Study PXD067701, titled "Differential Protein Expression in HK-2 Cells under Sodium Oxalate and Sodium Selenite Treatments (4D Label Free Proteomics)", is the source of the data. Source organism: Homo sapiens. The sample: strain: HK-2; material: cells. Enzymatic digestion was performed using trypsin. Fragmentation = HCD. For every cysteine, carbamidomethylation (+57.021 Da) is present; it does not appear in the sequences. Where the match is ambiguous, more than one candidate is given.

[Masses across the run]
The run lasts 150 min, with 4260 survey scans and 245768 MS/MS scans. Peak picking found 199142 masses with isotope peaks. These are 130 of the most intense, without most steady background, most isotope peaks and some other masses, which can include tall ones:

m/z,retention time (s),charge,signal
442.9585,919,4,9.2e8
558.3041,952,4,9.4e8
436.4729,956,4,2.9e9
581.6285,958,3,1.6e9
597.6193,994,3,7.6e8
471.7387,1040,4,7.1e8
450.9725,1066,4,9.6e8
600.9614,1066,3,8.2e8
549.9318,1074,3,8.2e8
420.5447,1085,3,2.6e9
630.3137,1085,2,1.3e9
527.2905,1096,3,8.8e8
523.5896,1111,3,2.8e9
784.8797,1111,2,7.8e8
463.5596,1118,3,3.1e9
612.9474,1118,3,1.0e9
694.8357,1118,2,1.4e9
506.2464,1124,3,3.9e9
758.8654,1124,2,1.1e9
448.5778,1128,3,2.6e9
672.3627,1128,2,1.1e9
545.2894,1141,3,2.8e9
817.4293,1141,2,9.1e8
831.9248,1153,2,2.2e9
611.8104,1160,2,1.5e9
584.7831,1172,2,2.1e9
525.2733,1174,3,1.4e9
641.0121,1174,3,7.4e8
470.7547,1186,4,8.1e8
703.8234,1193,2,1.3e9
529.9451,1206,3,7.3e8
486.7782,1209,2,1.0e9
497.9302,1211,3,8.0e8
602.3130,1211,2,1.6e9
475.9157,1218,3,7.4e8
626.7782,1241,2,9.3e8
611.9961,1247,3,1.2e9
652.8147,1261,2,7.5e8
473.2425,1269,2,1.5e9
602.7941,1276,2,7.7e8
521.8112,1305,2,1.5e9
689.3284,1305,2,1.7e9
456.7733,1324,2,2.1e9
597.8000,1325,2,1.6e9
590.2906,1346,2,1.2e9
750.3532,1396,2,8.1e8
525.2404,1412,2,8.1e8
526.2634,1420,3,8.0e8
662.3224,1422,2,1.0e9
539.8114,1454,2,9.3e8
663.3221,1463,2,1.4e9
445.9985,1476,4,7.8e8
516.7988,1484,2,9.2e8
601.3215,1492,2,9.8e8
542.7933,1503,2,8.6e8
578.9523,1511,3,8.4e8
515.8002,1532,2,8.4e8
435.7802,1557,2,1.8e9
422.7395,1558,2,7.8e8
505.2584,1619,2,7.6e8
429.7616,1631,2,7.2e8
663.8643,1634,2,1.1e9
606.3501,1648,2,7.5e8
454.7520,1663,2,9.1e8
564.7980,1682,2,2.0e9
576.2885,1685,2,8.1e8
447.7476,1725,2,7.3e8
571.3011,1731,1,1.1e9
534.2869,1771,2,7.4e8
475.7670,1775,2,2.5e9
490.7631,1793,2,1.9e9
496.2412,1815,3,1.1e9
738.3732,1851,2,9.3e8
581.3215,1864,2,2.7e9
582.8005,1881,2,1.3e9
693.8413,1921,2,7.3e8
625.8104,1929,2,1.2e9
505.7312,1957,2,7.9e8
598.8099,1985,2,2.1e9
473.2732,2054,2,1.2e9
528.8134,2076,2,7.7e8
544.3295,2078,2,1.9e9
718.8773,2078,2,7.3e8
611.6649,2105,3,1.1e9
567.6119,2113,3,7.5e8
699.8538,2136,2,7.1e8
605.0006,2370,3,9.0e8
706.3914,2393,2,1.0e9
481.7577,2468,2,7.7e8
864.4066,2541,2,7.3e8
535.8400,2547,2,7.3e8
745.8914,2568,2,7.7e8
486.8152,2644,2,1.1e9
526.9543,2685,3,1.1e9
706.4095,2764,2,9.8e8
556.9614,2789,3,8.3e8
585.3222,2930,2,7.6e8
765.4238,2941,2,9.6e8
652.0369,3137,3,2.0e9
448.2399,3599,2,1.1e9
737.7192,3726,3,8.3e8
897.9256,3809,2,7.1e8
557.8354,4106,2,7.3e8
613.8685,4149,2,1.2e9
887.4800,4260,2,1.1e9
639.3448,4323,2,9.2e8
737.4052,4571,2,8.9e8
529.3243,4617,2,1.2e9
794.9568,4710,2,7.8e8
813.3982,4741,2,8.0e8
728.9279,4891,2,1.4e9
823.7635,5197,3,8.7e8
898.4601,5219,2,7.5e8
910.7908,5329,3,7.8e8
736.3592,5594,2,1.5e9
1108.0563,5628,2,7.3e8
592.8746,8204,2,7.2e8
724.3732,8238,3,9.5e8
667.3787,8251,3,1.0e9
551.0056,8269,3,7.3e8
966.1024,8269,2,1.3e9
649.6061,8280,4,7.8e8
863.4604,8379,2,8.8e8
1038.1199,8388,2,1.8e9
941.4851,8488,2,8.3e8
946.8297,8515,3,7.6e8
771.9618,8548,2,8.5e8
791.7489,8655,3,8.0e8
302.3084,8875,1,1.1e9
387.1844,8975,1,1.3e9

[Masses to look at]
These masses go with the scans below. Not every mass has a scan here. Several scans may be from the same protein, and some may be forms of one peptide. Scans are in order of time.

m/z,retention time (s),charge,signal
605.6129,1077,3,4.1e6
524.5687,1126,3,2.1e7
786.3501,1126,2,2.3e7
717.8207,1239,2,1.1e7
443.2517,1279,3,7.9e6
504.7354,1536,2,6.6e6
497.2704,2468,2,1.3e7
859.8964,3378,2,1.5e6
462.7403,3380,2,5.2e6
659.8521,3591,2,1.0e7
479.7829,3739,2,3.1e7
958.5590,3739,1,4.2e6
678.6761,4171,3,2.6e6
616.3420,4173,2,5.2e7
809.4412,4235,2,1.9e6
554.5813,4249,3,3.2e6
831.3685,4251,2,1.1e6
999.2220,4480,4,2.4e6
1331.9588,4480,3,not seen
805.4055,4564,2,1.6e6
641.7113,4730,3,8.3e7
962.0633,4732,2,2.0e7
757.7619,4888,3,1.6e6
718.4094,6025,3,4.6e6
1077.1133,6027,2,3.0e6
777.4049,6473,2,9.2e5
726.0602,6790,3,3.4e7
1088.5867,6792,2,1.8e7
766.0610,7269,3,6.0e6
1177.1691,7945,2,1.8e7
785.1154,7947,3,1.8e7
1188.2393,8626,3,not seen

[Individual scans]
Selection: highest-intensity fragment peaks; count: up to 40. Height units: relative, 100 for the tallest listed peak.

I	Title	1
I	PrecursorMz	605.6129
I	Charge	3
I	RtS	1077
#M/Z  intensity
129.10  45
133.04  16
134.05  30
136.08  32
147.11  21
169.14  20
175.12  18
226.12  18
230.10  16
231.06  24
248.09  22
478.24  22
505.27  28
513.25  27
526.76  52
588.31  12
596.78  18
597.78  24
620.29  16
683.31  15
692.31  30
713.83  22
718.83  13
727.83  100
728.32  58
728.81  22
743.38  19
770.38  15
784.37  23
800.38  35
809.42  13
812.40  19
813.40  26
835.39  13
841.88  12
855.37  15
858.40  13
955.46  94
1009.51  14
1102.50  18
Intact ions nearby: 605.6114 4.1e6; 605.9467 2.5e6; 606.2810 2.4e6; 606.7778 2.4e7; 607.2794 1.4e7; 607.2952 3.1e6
Fragment annotation:
y1 +D: 134.05
y2 +N: 248.09
y8: 812.40
b10: 1102.50
b11 2+ +H: 620.29
b13 2+ +SG: 692.31
b14 2+ +A: 727.83
b15 2+ +L: 784.37
y2-NH3: 231.06
y16-NH3 2+: 841.88
b2-H2O: 226.12
b13-H2O 2+: 683.31
immonium Y: 136.08
Top hit: DKHGSYEDAVHSGALND, 90%

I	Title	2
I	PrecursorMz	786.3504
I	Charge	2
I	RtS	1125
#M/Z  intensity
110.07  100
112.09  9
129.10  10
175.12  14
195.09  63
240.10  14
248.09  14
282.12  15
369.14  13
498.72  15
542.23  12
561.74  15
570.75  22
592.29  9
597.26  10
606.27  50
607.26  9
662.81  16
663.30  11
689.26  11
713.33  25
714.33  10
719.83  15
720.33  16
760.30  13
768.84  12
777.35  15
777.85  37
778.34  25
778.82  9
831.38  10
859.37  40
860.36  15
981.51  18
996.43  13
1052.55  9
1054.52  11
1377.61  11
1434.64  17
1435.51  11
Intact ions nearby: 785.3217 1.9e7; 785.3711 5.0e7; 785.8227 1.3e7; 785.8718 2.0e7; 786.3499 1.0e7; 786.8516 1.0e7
Against scan 1, this peptide measures about 243.13 Da lighter. Recurring here: scan 1's y2. Shifted by that mass, divided by the ion's charge: scan 1's b10 to 859.37 (b8 here), b11 2+ to 498.72 (b9 2+ here), b13 2+ to 570.75 (b11 2+ here), b14 2+ to 606.27 (b12 2+ here), b15 2+ to 662.81 (b13 2+ here).
Fragment annotation:
y2 +ND: 248.09
y7: 713.33
y13: 1377.61
y14 +G: 1434.64
b2 +HG: 195.09
b3 +S: 282.12
b6 +YED: 689.26
b7 +A: 760.30
b8 +V: 859.37
b9 +H: 996.43
b9 2+: 498.72
b10 2+ +S: 542.23
b11 2+ +G: 570.75
b12 2+ +A: 606.27
b13 2+ +L: 662.81
b14 2+ +N: 719.83
b11-H2O 2+: 561.74
b12-H2O 2+: 597.26
a8: 831.38
immonium H: 110.07
b14 2+ iso1: 720.33
Top hit: HGSYEDAVHSGALND, 99%

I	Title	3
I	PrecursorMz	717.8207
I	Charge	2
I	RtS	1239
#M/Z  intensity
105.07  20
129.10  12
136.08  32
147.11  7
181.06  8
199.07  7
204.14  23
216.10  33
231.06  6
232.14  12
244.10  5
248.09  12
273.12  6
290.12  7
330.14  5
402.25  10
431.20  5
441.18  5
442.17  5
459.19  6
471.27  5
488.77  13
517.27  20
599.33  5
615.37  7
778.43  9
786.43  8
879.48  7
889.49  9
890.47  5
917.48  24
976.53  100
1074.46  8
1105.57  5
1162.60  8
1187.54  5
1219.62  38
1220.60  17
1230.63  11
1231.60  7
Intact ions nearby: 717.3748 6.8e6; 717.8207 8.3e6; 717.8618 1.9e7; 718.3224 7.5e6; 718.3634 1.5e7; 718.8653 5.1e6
Fragment annotation:
y2 +ND: 248.09
b11: 1074.46
b12 +L: 1187.54
y2-NH3: 231.06
b3-H2O: 290.12
immonium Y: 136.08
Top hit: GSYEDAVHSGALND, 55%

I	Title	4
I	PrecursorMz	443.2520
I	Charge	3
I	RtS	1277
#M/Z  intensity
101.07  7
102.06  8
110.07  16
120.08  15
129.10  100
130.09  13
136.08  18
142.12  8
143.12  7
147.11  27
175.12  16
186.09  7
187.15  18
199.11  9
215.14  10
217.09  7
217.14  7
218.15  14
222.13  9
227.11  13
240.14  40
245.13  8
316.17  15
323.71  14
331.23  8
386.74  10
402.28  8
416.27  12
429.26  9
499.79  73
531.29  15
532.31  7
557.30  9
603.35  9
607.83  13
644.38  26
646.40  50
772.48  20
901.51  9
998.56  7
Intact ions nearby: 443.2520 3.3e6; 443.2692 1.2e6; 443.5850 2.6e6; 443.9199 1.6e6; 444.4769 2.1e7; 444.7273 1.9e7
Fragment annotation:
y1 +R: 175.12
y3 +QI: 416.27
y4 +D: 531.29
y5 +L: 644.38
y6 +K: 772.48
y6 2+: 386.74
y7 +E: 901.51
y8 2+ +P: 499.79
y10 2+ +TD: 607.83
b2 +IT: 215.14
a2: 187.15
immonium Q: 101.07
immonium E: 102.06
Top hit: ITDPEKLDQIR, 99%

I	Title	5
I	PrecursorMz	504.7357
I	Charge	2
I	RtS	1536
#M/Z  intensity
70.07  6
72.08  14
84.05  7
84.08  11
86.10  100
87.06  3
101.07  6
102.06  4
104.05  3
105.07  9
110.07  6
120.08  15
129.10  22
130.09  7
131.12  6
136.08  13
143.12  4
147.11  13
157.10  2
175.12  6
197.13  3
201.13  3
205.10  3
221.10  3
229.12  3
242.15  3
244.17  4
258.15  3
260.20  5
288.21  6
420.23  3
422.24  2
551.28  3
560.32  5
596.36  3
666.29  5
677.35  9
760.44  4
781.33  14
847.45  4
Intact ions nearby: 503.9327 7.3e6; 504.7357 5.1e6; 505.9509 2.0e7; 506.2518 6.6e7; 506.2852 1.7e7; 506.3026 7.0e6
Fragment annotation:
y1 +K: 147.11
y2 +L: 260.20
y3 +C: 420.23
y4 +M: 551.28
y6 +DD: 781.33
y1-H2O: 129.10
y1-NH3: 130.09
a2: 87.06
int ID-CO: 201.13
int ID: 229.12
immonium K-NH3: 84.08
immonium L/I: 86.10
immonium M: 104.05
Top hit: GGIDDMCLK, 99%

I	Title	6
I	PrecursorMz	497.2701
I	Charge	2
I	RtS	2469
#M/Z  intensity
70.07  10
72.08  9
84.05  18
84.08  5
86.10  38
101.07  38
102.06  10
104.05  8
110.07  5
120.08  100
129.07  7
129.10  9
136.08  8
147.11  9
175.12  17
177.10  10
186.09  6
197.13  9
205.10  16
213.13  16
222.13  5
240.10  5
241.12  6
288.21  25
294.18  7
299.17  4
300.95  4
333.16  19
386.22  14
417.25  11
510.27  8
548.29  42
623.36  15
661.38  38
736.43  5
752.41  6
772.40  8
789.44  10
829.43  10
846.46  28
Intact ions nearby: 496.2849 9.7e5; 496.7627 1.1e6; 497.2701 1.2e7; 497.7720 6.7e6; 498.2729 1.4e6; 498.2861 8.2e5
Fragment annotation:
y1 +R: 175.12
y2 +I: 288.21
y3 +E: 417.25
y4 +M: 548.29
y5 +I: 661.38
y6 +Q: 789.44
y7 +G: 846.46
b2 +FG: 205.10
b3 +Q: 333.16
y6-NH3: 772.40
y6-H2O 2+: 386.22
y7-NH3: 829.43
a2: 177.10
int GQ: 186.09
int GQI: 299.17
immonium E-H2O: 84.05
immonium L/I: 86.10
immonium Q: 101.07
immonium E: 102.06
immonium M: 104.05
immonium F: 120.08
Top hit: FGQIMEIR, 99%

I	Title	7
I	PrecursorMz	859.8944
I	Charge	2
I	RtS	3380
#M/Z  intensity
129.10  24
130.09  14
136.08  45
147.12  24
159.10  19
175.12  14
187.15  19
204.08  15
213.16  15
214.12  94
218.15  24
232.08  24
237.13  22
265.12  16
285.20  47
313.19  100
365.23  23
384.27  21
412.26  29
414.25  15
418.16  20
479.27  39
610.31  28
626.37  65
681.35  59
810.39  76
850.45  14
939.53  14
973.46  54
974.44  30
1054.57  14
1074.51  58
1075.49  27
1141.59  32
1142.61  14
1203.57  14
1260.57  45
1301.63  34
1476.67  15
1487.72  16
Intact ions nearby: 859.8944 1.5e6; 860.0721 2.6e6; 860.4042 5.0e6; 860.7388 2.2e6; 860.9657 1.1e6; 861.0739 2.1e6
Fragment annotation:
y1 +R: 175.12
y6: 626.37
y9 +EAL: 939.53
y10 +D: 1054.57
y11 +S: 1141.59
y12 +C: 1301.63
y13 +W: 1487.72
b2 +CA: 232.08
b3 +W: 418.16
a2: 204.08
immonium W: 159.10
Top hit: CAWCSDEALPLGSPR, 99%

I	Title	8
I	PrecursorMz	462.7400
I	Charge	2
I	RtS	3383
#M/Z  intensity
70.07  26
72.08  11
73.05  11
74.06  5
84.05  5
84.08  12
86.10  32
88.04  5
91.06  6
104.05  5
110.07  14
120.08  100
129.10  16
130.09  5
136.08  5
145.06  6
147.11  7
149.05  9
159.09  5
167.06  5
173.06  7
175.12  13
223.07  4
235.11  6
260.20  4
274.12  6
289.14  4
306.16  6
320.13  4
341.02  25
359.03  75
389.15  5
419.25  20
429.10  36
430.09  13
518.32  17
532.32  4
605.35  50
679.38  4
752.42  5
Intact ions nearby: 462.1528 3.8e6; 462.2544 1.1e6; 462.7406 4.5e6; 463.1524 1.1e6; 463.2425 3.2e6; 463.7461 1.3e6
Fragment annotation:
y1 +R: 175.12
y2 +M: 306.16
y3 +L: 419.25
y4 +V: 518.32
y5 +S: 605.35
y6 +F: 752.42
b2 +DG: 173.06
b3 +F: 320.13
y2-NH3: 289.14
b4-H2O: 389.15
a1: 88.04
a2: 145.06
int FS: 235.11
immonium V: 72.08
immonium L/I: 86.10
immonium M: 104.05
immonium F: 120.08
Top hit: DGFSVLMR, 99%

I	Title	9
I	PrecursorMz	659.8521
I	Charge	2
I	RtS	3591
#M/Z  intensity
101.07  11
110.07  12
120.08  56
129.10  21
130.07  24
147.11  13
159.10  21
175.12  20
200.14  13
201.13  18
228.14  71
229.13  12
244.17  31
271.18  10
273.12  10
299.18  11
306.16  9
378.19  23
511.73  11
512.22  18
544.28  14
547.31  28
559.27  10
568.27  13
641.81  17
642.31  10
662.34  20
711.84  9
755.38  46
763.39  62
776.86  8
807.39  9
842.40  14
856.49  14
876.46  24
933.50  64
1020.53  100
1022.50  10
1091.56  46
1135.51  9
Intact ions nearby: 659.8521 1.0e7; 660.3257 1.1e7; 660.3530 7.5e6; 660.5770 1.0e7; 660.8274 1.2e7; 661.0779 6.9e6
Fragment annotation:
y1 +R: 175.12
y2 +M: 306.16
y4 +QL: 547.31
y5 +D: 662.34
y6 +T: 763.39
y7 +L: 876.46
y8 +G: 933.50
y9 +S: 1020.53
y10 +A: 1091.56
b3 +GGI: 228.14
b4 +A: 299.18
a3: 200.14
a4: 271.18
immonium Q: 101.07
Top hit: GGIASGLTDQLMR, 99%

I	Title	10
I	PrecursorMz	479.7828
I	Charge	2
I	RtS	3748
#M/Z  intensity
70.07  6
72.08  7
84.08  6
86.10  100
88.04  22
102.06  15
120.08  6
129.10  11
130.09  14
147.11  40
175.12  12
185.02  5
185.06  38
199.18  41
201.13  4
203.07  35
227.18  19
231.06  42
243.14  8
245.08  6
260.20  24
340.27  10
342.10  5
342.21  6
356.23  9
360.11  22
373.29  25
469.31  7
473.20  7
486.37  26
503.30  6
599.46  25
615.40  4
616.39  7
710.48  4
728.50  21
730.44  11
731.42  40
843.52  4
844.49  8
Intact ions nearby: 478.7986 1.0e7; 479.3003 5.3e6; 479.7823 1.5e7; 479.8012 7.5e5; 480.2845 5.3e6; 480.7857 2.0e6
Fragment annotation:
y1 +K: 147.11
y2 +I: 260.20
y3 +L: 373.29
y4 +I: 486.37
y5 +L: 599.46
y6 +E: 728.50
b2 +DD: 231.06
b3 +E: 360.11
b4 +L: 473.20
y1-H2O: 129.10
y1-NH3: 130.09
y6-H2O: 710.48
a1: 88.04
a2: 203.07
int LI-CO: 199.18
int LI: 227.18
int EL: 243.14
int DE: 245.08
int LIL: 340.27
int ELIL: 469.31
immonium K-NH3: 84.08
immonium L/I: 86.10
immonium E: 102.06
Top hit: DDELILIK, 99%

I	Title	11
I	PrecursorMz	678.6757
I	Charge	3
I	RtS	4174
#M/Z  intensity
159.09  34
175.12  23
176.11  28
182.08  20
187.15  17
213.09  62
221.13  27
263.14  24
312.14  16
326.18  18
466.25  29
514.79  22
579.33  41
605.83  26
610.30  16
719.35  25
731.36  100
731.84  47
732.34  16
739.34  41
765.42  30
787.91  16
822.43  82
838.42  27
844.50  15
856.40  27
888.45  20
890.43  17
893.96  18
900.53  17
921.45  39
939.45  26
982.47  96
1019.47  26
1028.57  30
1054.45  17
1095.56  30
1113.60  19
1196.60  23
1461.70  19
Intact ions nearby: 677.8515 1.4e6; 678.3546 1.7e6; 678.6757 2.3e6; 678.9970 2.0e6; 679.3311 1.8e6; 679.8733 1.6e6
Fragment annotation:
y1 +R: 175.12
y3 +QY: 466.25
y4 +I: 579.33
y5 +W: 765.42
y6 +G: 822.43
y7 +C: 982.47
y8 +L: 1095.56
y9 +T: 1196.60
b6: 610.30
b7 +E: 739.34
b8 +V: 838.42
b9 +T: 939.45
b9-H2O: 921.45
b13-H2O 2+: 719.35
immonium W: 159.09
Top hit: SSHLGQEVTLCGWIQYR, 99%

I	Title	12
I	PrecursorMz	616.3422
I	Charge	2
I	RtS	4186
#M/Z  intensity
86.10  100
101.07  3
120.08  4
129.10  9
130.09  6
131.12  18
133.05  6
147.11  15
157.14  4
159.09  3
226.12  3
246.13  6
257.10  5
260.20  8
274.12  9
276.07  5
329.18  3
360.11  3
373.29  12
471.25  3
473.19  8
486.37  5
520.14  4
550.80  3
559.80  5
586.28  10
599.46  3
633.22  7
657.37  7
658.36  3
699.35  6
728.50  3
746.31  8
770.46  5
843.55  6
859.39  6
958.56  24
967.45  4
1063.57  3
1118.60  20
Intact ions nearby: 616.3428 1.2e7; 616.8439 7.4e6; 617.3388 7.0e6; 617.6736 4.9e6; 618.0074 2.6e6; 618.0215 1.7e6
Against scan 10, this peptide measures about 273.12 Da heavier. Shared peaks include scan 10's y1, y2, y3, y4, y5 and y6. Moved by the same mass: scan 10's b3 to 633.22 (b5 here), b4 to 746.31 (b6 here).
Fragment annotation:
y1 +K: 147.11
y2 +I: 260.20
y3 +L: 373.29
y4 +I: 486.37
y5 +L: 599.46
y6 +E: 728.50
y8 +DD: 958.56
y9 +C: 1118.60
y9 2+: 559.80
b2 +IC: 274.12
b5 +DDE: 633.22
b6 +L: 746.31
b7 +I: 859.39
y1-H2O: 129.10
y1-NH3: 130.09
y9-H2O 2+: 550.80
a2: 246.13
int CD: 276.07
int DDE: 360.11
int DELI: 471.25
int DDEL: 473.19
int CDDE: 520.14
immonium L/I: 86.10
immonium C(cam): 133.05
Top hit: ICDDELILIK, 99%

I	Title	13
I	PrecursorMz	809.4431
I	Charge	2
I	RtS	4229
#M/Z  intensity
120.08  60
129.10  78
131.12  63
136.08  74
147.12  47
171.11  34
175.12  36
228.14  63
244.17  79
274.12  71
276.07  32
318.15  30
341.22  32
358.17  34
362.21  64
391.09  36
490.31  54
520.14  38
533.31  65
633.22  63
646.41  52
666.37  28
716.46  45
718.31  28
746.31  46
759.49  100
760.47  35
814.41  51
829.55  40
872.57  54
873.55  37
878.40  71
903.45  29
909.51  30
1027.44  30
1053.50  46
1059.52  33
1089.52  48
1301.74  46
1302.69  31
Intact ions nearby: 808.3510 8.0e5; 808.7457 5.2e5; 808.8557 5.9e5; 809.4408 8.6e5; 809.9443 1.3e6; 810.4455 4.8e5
Against scan 12, the neutral mass is about 386.20 Da heavier. Shared peaks include that scan's b2, b5, b6 and y1. Shifted by that mass: scan 12's y3 to 759.49 (y6 here), y4 to 872.57 (y7 here).
Fragment annotation:
y1 +K: 147.12
y3 +NT: 362.21
y4 +K(carb): 533.31
y6 +LI: 759.49
y7 +I: 872.57
b2 +IC: 274.12
b5 +DDE: 633.22
b6 +L: 746.31
y1-H2O: 129.10
a6: 718.31
int DEL: 358.17
int CDD: 391.09
int CDDE: 520.14
Top hit: ICDDELILIK(carb)NTK, 85%

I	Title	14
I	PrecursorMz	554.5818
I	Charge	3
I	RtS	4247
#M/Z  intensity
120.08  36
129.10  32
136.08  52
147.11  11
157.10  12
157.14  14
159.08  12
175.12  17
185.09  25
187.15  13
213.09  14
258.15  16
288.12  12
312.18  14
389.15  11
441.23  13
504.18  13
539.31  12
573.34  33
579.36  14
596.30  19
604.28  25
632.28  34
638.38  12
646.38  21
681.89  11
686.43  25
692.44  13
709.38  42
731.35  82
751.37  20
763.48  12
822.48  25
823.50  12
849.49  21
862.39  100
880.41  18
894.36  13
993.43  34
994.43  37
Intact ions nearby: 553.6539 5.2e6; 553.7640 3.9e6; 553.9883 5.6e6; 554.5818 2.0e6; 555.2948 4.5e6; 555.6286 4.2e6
Fragment annotation:
y1 +R: 175.12
y2 +H: 312.18
y3 +E: 441.23
y4 +Y: 604.28
y5 +F: 751.37
y6 +E: 880.41
b2 +DP: 213.09
y6-H2O: 862.39
a2: 185.09
immonium F: 120.08
immonium Y: 136.08
Top hit: DPYCFVEFYEHR, 85%

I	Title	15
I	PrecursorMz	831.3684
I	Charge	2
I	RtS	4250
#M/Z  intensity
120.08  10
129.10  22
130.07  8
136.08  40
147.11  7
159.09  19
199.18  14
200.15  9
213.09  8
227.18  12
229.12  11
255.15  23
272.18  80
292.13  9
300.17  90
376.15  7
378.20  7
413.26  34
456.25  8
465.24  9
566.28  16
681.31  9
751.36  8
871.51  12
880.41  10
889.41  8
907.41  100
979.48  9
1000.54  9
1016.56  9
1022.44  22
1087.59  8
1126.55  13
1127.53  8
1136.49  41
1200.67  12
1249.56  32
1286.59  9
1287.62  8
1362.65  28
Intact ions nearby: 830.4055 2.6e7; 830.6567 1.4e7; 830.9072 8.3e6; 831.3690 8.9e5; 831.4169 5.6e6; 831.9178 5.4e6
The same neutral mass as scan 14, in a different charge state and at about the same time. Recurring here: that scan's b2, y5 and y6.
Fragment annotation:
y5: 751.36
y6 +E: 880.41
y7 +V: 979.48
y8 +F: 1126.55
y9 +C: 1286.59
b2 +DP: 213.09
b3 +Y: 376.15
immonium F: 120.08
immonium Y: 136.08
Top hit: DPYCFVEFYEHR, 90%

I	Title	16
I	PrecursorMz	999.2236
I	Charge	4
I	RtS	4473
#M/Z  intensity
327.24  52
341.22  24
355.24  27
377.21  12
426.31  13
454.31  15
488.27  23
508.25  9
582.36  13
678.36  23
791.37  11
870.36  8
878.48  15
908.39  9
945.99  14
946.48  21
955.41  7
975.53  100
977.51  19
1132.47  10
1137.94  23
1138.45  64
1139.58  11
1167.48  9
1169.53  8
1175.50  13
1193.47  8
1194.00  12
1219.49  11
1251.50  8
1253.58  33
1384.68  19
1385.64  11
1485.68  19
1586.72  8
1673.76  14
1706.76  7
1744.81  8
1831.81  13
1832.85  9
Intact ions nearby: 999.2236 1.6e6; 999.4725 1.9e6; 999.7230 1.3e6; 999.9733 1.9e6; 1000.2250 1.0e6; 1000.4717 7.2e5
Fragment annotation:
y3 +TEK: 377.21
y4 +M: 508.25
y6 +GL: 678.36
y8 +SL: 878.48
y9 +P: 975.53
y9 2+: 488.27
y12 +MDY: 1384.68
y13 +T: 1485.68
y14 +T: 1586.72
y15 +S: 1673.76
y16 +A: 1744.81
y17 +S: 1831.81
y31 2+: 1706.76
b4: 355.24
b5 +V: 454.31
b6 +Q: 582.36
b12: 1253.58
a4: 327.24
a5: 426.31
int IVQ: 341.22
Top hit: LAGIVQPNDGQCHVGSDNHYSASTTMDYPSLGLMTEK, 90%

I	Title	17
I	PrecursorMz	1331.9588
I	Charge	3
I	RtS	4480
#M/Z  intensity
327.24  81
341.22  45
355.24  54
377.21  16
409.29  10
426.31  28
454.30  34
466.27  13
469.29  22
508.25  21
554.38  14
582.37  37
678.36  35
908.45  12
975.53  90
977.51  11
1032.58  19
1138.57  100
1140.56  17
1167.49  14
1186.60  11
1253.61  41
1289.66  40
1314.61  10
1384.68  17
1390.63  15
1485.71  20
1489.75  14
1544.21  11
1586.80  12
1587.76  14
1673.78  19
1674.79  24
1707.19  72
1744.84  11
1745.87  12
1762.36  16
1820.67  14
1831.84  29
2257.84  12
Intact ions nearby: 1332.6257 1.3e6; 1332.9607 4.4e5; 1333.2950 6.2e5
The same neutral mass as scan 16, at another charge and at about the same time. The peaks in common include scan 16's y3, y4, y6, y9, y12, y15, y16 and y17.
Fragment annotation:
y3 +TEK: 377.21
y4 +M: 508.25
y6 +GL: 678.36
y9 +PSL: 975.53
y10 +Y: 1138.57
y12 +MD: 1384.68
y13 +T: 1485.71
y15 +ST: 1673.78
y16 +A: 1744.84
y17 +S: 1831.84
b4: 355.24
b5 +V: 454.30
b6 +Q: 582.37
b12: 1253.61
b13 +H: 1390.63
b14 +V: 1489.75
a4: 327.24
int IVQ: 341.22
y15 iso1: 1674.79
Top hit: LAGIVQPNDGQCHVGSDNHYSASTTMDYPSLGLMTEK, 90%

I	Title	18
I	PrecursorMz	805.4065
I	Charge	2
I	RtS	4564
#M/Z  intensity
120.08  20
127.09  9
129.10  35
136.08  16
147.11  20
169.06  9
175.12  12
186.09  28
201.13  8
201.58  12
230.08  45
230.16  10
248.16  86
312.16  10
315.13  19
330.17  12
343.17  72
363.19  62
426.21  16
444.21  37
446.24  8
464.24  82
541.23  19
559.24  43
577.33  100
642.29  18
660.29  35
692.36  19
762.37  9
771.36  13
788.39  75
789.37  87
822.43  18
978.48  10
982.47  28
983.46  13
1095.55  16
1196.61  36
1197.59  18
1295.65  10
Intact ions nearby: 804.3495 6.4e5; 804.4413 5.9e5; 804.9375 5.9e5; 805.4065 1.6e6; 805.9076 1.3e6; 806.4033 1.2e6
Against scan 11, the neutral mass is about 424.21 Da lighter. The peaks in common include scan 11's y1, y6, y7, y8 and y9. Shifted by that mass: that scan's b6 to 186.09 (b2 here).
Fragment annotation:
y1 +R: 175.12
y6: 822.43
y7 +C: 982.47
y8 +L: 1095.55
y9 +T: 1196.61
b2 +GQ: 186.09
b2-NH3: 169.06
immonium Y: 136.08
Top hit: GQEVTLCGWIQYR, 99%

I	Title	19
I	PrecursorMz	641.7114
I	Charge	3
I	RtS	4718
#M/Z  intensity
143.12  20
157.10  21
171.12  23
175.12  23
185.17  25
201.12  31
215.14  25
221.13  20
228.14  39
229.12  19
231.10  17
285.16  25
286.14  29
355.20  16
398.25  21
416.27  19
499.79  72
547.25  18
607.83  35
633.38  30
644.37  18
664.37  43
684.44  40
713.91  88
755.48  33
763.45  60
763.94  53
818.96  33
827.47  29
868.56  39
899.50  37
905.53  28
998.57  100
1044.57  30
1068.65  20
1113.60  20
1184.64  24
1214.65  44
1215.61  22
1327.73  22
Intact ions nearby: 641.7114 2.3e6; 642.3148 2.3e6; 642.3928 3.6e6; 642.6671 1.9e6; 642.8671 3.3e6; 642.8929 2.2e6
Compared with scan 4, this peptide measures about 595.38 Da heavier. Recurring here: that scan's y1, y3, y5, y8 2+ and y10 2+.
Fragment annotation:
y1 +R: 175.12
y3 +QI: 416.27
y5 +LD: 644.37
y8 +PEK: 998.57
y8 2+: 499.79
y9 +D: 1113.60
y10 +T: 1214.65
y10 2+: 607.83
y11 +I: 1327.73
y11 2+: 664.37
y12 2+ +V: 713.91
y13 2+ +V: 763.45
y14 2+ +Q: 827.47
y16 2+ +GV: 905.53
b2 +LG: 171.12
b4 +VQ: 398.25
y14-NH3 2+: 818.96
a2: 143.12
int GV: 157.10
int LD-CO: 201.12
int IT: 215.14
int VQ: 228.14
int LD: 229.12
int GVQ: 285.16
int PEK: 355.20
Top hit: LGVQVVITDPEKLDQIR, 99%

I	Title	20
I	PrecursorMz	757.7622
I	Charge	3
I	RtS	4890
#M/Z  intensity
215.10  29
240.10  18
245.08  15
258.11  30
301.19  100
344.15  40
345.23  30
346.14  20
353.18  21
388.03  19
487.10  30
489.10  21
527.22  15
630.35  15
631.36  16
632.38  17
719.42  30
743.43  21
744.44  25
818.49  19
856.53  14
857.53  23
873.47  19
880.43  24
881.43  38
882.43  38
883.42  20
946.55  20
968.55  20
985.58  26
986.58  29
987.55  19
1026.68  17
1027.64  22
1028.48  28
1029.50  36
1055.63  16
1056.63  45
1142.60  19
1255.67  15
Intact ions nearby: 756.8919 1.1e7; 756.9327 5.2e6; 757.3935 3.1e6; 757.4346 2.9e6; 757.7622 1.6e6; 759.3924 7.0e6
Fragment annotation:
y6: 632.38
y7 +S: 719.42
y8 +V: 818.49
y9 +Q: 946.55
Top hit: KILCEAPVESVVQVSGTVISR, 60%; or AESPSPAPPPGLRGTLDLQVIR, 5%
More than one peptide fits the precursor and some of the fragments.

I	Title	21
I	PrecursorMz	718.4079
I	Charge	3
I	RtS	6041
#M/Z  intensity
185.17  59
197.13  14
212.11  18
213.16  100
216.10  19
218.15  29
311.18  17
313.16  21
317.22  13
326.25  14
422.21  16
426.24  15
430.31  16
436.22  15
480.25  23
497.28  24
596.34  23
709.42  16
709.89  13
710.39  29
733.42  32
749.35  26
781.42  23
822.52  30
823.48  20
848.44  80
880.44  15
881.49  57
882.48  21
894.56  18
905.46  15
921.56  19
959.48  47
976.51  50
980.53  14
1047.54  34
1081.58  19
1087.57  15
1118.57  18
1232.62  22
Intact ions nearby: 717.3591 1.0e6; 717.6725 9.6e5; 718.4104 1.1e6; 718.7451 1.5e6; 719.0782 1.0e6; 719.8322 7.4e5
Fragment annotation:
y2 +AK: 218.15
y3 +V: 317.22
y4 +L: 430.31
y7 +STD: 733.42
y8 +D: 848.44
y9 +Q: 976.51
y10 +A: 1047.54
y11 +A: 1118.57
y12 +N: 1232.62
b2 +LV: 213.16
b3 +I: 326.25
b8: 822.52
y9-NH3: 959.48
y9-NH3 2+: 480.25
a2: 185.17
int PN: 212.11
int NT: 216.10
int IPNT: 426.24
int PNTLA: 497.28
Top hit: LVIPNTLAVNAAQDSTDLVAK, 99%

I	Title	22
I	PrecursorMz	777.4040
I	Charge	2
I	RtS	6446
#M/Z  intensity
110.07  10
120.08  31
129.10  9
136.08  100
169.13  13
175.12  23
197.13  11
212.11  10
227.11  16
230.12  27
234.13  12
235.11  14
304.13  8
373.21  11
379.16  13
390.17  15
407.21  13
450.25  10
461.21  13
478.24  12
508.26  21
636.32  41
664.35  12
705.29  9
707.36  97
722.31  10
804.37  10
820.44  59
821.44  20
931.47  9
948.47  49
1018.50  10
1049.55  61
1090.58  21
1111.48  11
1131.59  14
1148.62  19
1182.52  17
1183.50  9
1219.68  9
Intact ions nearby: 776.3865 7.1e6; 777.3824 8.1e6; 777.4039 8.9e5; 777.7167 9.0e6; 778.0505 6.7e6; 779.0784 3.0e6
Fragment annotation:
y1 +R: 175.12
y9: 1090.58
b2 +QT: 230.12
b2-H2O: 212.11
immonium F: 120.08
Top hit: QTFSPFGQIMEIR, 90%

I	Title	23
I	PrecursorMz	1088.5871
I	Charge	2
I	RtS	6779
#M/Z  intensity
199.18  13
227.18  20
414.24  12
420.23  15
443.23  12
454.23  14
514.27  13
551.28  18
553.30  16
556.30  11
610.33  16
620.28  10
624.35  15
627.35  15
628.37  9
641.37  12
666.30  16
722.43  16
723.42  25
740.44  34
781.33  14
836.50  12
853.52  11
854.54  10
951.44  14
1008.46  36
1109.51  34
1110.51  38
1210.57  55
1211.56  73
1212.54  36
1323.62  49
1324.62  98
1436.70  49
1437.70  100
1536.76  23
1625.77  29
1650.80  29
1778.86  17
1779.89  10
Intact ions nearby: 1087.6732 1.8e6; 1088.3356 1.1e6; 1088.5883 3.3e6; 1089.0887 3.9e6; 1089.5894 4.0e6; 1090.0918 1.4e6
Compared with scan 5, the neutral mass is about 1167.70 Da heavier. Shared peaks include that scan's y3, y4 and y6.
Fragment annotation:
y3 +CLK: 420.23
y4 +M: 551.28
y5 +D: 666.30
y6 +D: 781.33
y8 +GI: 951.44
y9 +G: 1008.46
y10 +T: 1109.51
y11 +T: 1210.57
b2 +IL: 227.18
b7: 641.37
b8 +V: 740.44
b9 +I: 853.52
b7-NH3: 624.35
b8-H2O: 722.43
b8-NH3: 723.42
b9-NH3: 836.50
a2: 199.18
y10 iso1: 1110.51
Top hit: ILATGANVILTTGGIDDMCLK, 99%

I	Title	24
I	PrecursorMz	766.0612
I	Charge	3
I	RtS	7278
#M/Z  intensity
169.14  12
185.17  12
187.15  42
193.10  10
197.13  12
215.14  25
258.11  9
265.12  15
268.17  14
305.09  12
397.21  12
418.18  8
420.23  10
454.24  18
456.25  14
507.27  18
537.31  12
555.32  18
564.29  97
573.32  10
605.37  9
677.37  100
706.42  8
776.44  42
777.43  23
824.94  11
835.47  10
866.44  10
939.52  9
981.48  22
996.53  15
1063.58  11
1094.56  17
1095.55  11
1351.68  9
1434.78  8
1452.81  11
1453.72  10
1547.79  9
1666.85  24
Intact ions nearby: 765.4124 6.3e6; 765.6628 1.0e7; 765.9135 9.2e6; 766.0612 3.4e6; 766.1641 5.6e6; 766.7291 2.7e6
Fragment annotation:
y5: 605.37
y6 +T: 706.42
y7 +E: 835.47
y9 +DI: 1063.58
a2: 265.12
Top hit: EYLCNLHGFVDIETPTLFK, 60%

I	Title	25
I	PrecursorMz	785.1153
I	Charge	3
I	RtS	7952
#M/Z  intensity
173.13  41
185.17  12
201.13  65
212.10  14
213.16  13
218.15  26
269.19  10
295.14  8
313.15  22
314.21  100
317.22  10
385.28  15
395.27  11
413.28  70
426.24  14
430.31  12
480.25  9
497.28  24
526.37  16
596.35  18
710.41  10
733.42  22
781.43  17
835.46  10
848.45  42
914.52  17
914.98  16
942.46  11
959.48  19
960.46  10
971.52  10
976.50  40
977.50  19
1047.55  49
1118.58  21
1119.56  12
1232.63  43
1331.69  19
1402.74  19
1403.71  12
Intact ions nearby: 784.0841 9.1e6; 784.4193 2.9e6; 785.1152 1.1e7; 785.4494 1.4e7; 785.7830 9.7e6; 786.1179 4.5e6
Compared with scan 21, the neutral mass is about 200.12 Da heavier. The peaks in common include that scan's y3, y4, y7, y8, y9, y10, y11 and y12. Shifted by that mass: that scan's b2 to 413.28 (b4 here), b3 to 526.37 (b5 here).
Fragment annotation:
y2 +AK: 218.15
y3 +V: 317.22
y4 +L: 430.31
y7 +STD: 733.42
y8 +D: 848.45
y9 +Q: 976.50
y10 +A: 1047.55
y11 +A: 1118.58
y12 +N: 1232.63
y13 +V: 1331.69
y14 +A: 1402.74
b2 +SL: 201.13
b3 +L: 314.21
b4 +V: 413.28
b5 +I: 526.37
y9-NH3: 959.48
y9-NH3 2+: 480.25
b4-H2O: 395.27
a2: 173.13
a4: 385.28
int LV-CO: 185.17
int PN: 212.10
int LV: 213.16
int PNT-H2O: 295.14
int PNT: 313.15
int IPNT: 426.24
int PNTLA: 497.28
int PNTLAV: 596.35
Top hit: SLLVIPNTLAVNAAQDSTDLVAK, 99%

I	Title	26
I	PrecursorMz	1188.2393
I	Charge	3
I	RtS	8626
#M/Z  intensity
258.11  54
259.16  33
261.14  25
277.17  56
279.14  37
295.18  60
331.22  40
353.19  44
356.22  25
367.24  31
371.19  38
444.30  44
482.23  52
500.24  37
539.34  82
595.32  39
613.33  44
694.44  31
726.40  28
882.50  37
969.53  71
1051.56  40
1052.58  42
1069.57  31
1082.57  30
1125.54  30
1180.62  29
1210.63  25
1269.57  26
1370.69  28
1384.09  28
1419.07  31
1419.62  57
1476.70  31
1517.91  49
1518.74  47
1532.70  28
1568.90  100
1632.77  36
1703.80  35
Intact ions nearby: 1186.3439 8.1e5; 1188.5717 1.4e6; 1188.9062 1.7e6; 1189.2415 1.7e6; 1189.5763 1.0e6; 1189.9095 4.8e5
Fragment annotation:
y3 +VGR: 331.22
y6 +HLL: 694.44
y8 +GM: 882.50
y9 +S: 969.53
y12 +CQL: 1370.69
y14 +DF: 1632.77
y22 2+: 1269.57
b3 +EGA: 258.11
b4 +L: 371.19
b5 +E: 500.24
b6 +L: 613.33
b7 +L: 726.40
b4-H2O: 353.19
b6-H2O: 595.32
int LEL: 356.22
Top hit: EGALELLADLCENMDNAADFCQLSGMHLLVGR, 90%

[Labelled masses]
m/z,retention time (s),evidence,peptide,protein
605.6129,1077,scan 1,DKHGSYEDAVHSGALND,TCP1
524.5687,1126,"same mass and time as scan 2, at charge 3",HGSYEDAVHSGALND,TCP1
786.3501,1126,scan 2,HGSYEDAVHSGALND,TCP1
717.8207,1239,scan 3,GSYEDAVHSGALND (uncertain),"TCP1, if the peptide is right"
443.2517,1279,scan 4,ITDPEKLDQIR,TCP1
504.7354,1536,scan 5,GGIDDMCLK,TCP1
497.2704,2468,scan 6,FGQIMEIR,TIAL1 (or a close relative)
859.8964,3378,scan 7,CAWCSDEALPLGSPR,ITGB3
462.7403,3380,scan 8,DGFSVLMR,HSPBP1
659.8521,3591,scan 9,GGIASGLTDQLMR,TIAL1
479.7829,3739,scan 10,DDELILIK,TCP1
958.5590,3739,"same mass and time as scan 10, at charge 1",DDELILIK,TCP1
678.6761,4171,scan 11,SSHLGQEVTLCGWIQYR,DARS2
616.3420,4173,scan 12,ICDDELILIK,TCP1
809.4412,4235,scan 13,ICDDELILIK(carb)NTK,TCP1
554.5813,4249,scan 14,DPYCFVEFYEHR,TIAL1
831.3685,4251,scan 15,DPYCFVEFYEHR,TIAL1
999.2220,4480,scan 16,LAGIVQPNDGQCHVGSDNHYSASTTMDYPSLGLMTEK,ITGB3
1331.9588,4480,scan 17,LAGIVQPNDGQCHVGSDNHYSASTTMDYPSLGLMTEK,ITGB3
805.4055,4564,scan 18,GQEVTLCGWIQYR,DARS2
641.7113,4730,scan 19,LGVQVVITDPEKLDQIR,TCP1
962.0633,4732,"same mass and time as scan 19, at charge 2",LGVQVVITDPEKLDQIR,TCP1
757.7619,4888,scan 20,KILCEAPVESVVQVSGTVISR (uncertain),"DARS2, if the peptide is right"
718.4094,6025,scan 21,LVIPNTLAVNAAQDSTDLVAK,TCP1
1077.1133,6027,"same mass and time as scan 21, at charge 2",LVIPNTLAVNAAQDSTDLVAK,TCP1
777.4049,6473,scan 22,QTFSPFGQIMEIR,TIAL1 (or a close relative)
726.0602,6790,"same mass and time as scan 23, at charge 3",ILATGANVILTTGGIDDMCLK,TCP1
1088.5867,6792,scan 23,ILATGANVILTTGGIDDMCLK,TCP1
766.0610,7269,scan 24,EYLCNLHGFVDIETPTLFK (uncertain),"DARS2, if the peptide is right"
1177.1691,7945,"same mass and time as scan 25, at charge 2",SLLVIPNTLAVNAAQDSTDLVAK,TCP1
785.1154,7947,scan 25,SLLVIPNTLAVNAAQDSTDLVAK,TCP1
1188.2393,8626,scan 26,EGALELLADLCENMDNAADFCQLSGMHLLVGR,HSPBP1

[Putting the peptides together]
- Scans 1, 2, 4, 5, 10, 12, 13, 19, 21, 23 and 25: 11 peptides of T-complex protein 1 subunit alpha (TCP1, P17987). These scans cover residues 248-264, 278-298, 356-368, 444-466 and 540-556 of its 556 residues. Scan 3 may belong here too.
- Scans 6, 9, 14, 15 and 22: 4 peptides of Nucleolysin TIAR (TIAL1, Q01085). These scans cover residues 48-59 and 210-235 of its 375 residues. 2 of the peptides could also come from a close relative.
- Scans 7, 16 and 17: 2 peptides of Integrin beta-3 (ITGB3, P05106). These scans cover residues 49-63 and 288-324 of its 788 residues.
- Scans 8 and 26: 2 peptides of Hsp70-binding protein 1 (HSPBP1, Q9NZL4). These scans cover residues 121-152 and 230-237 of its 359 residues.
- Scans 11 and 18: 2 peptides of Aspartate--tRNA ligase, mitochondrial (DARS2, Q6PI48). These scans cover residues 59-75 of its 645 residues. Scans 20 and 24 may belong here too.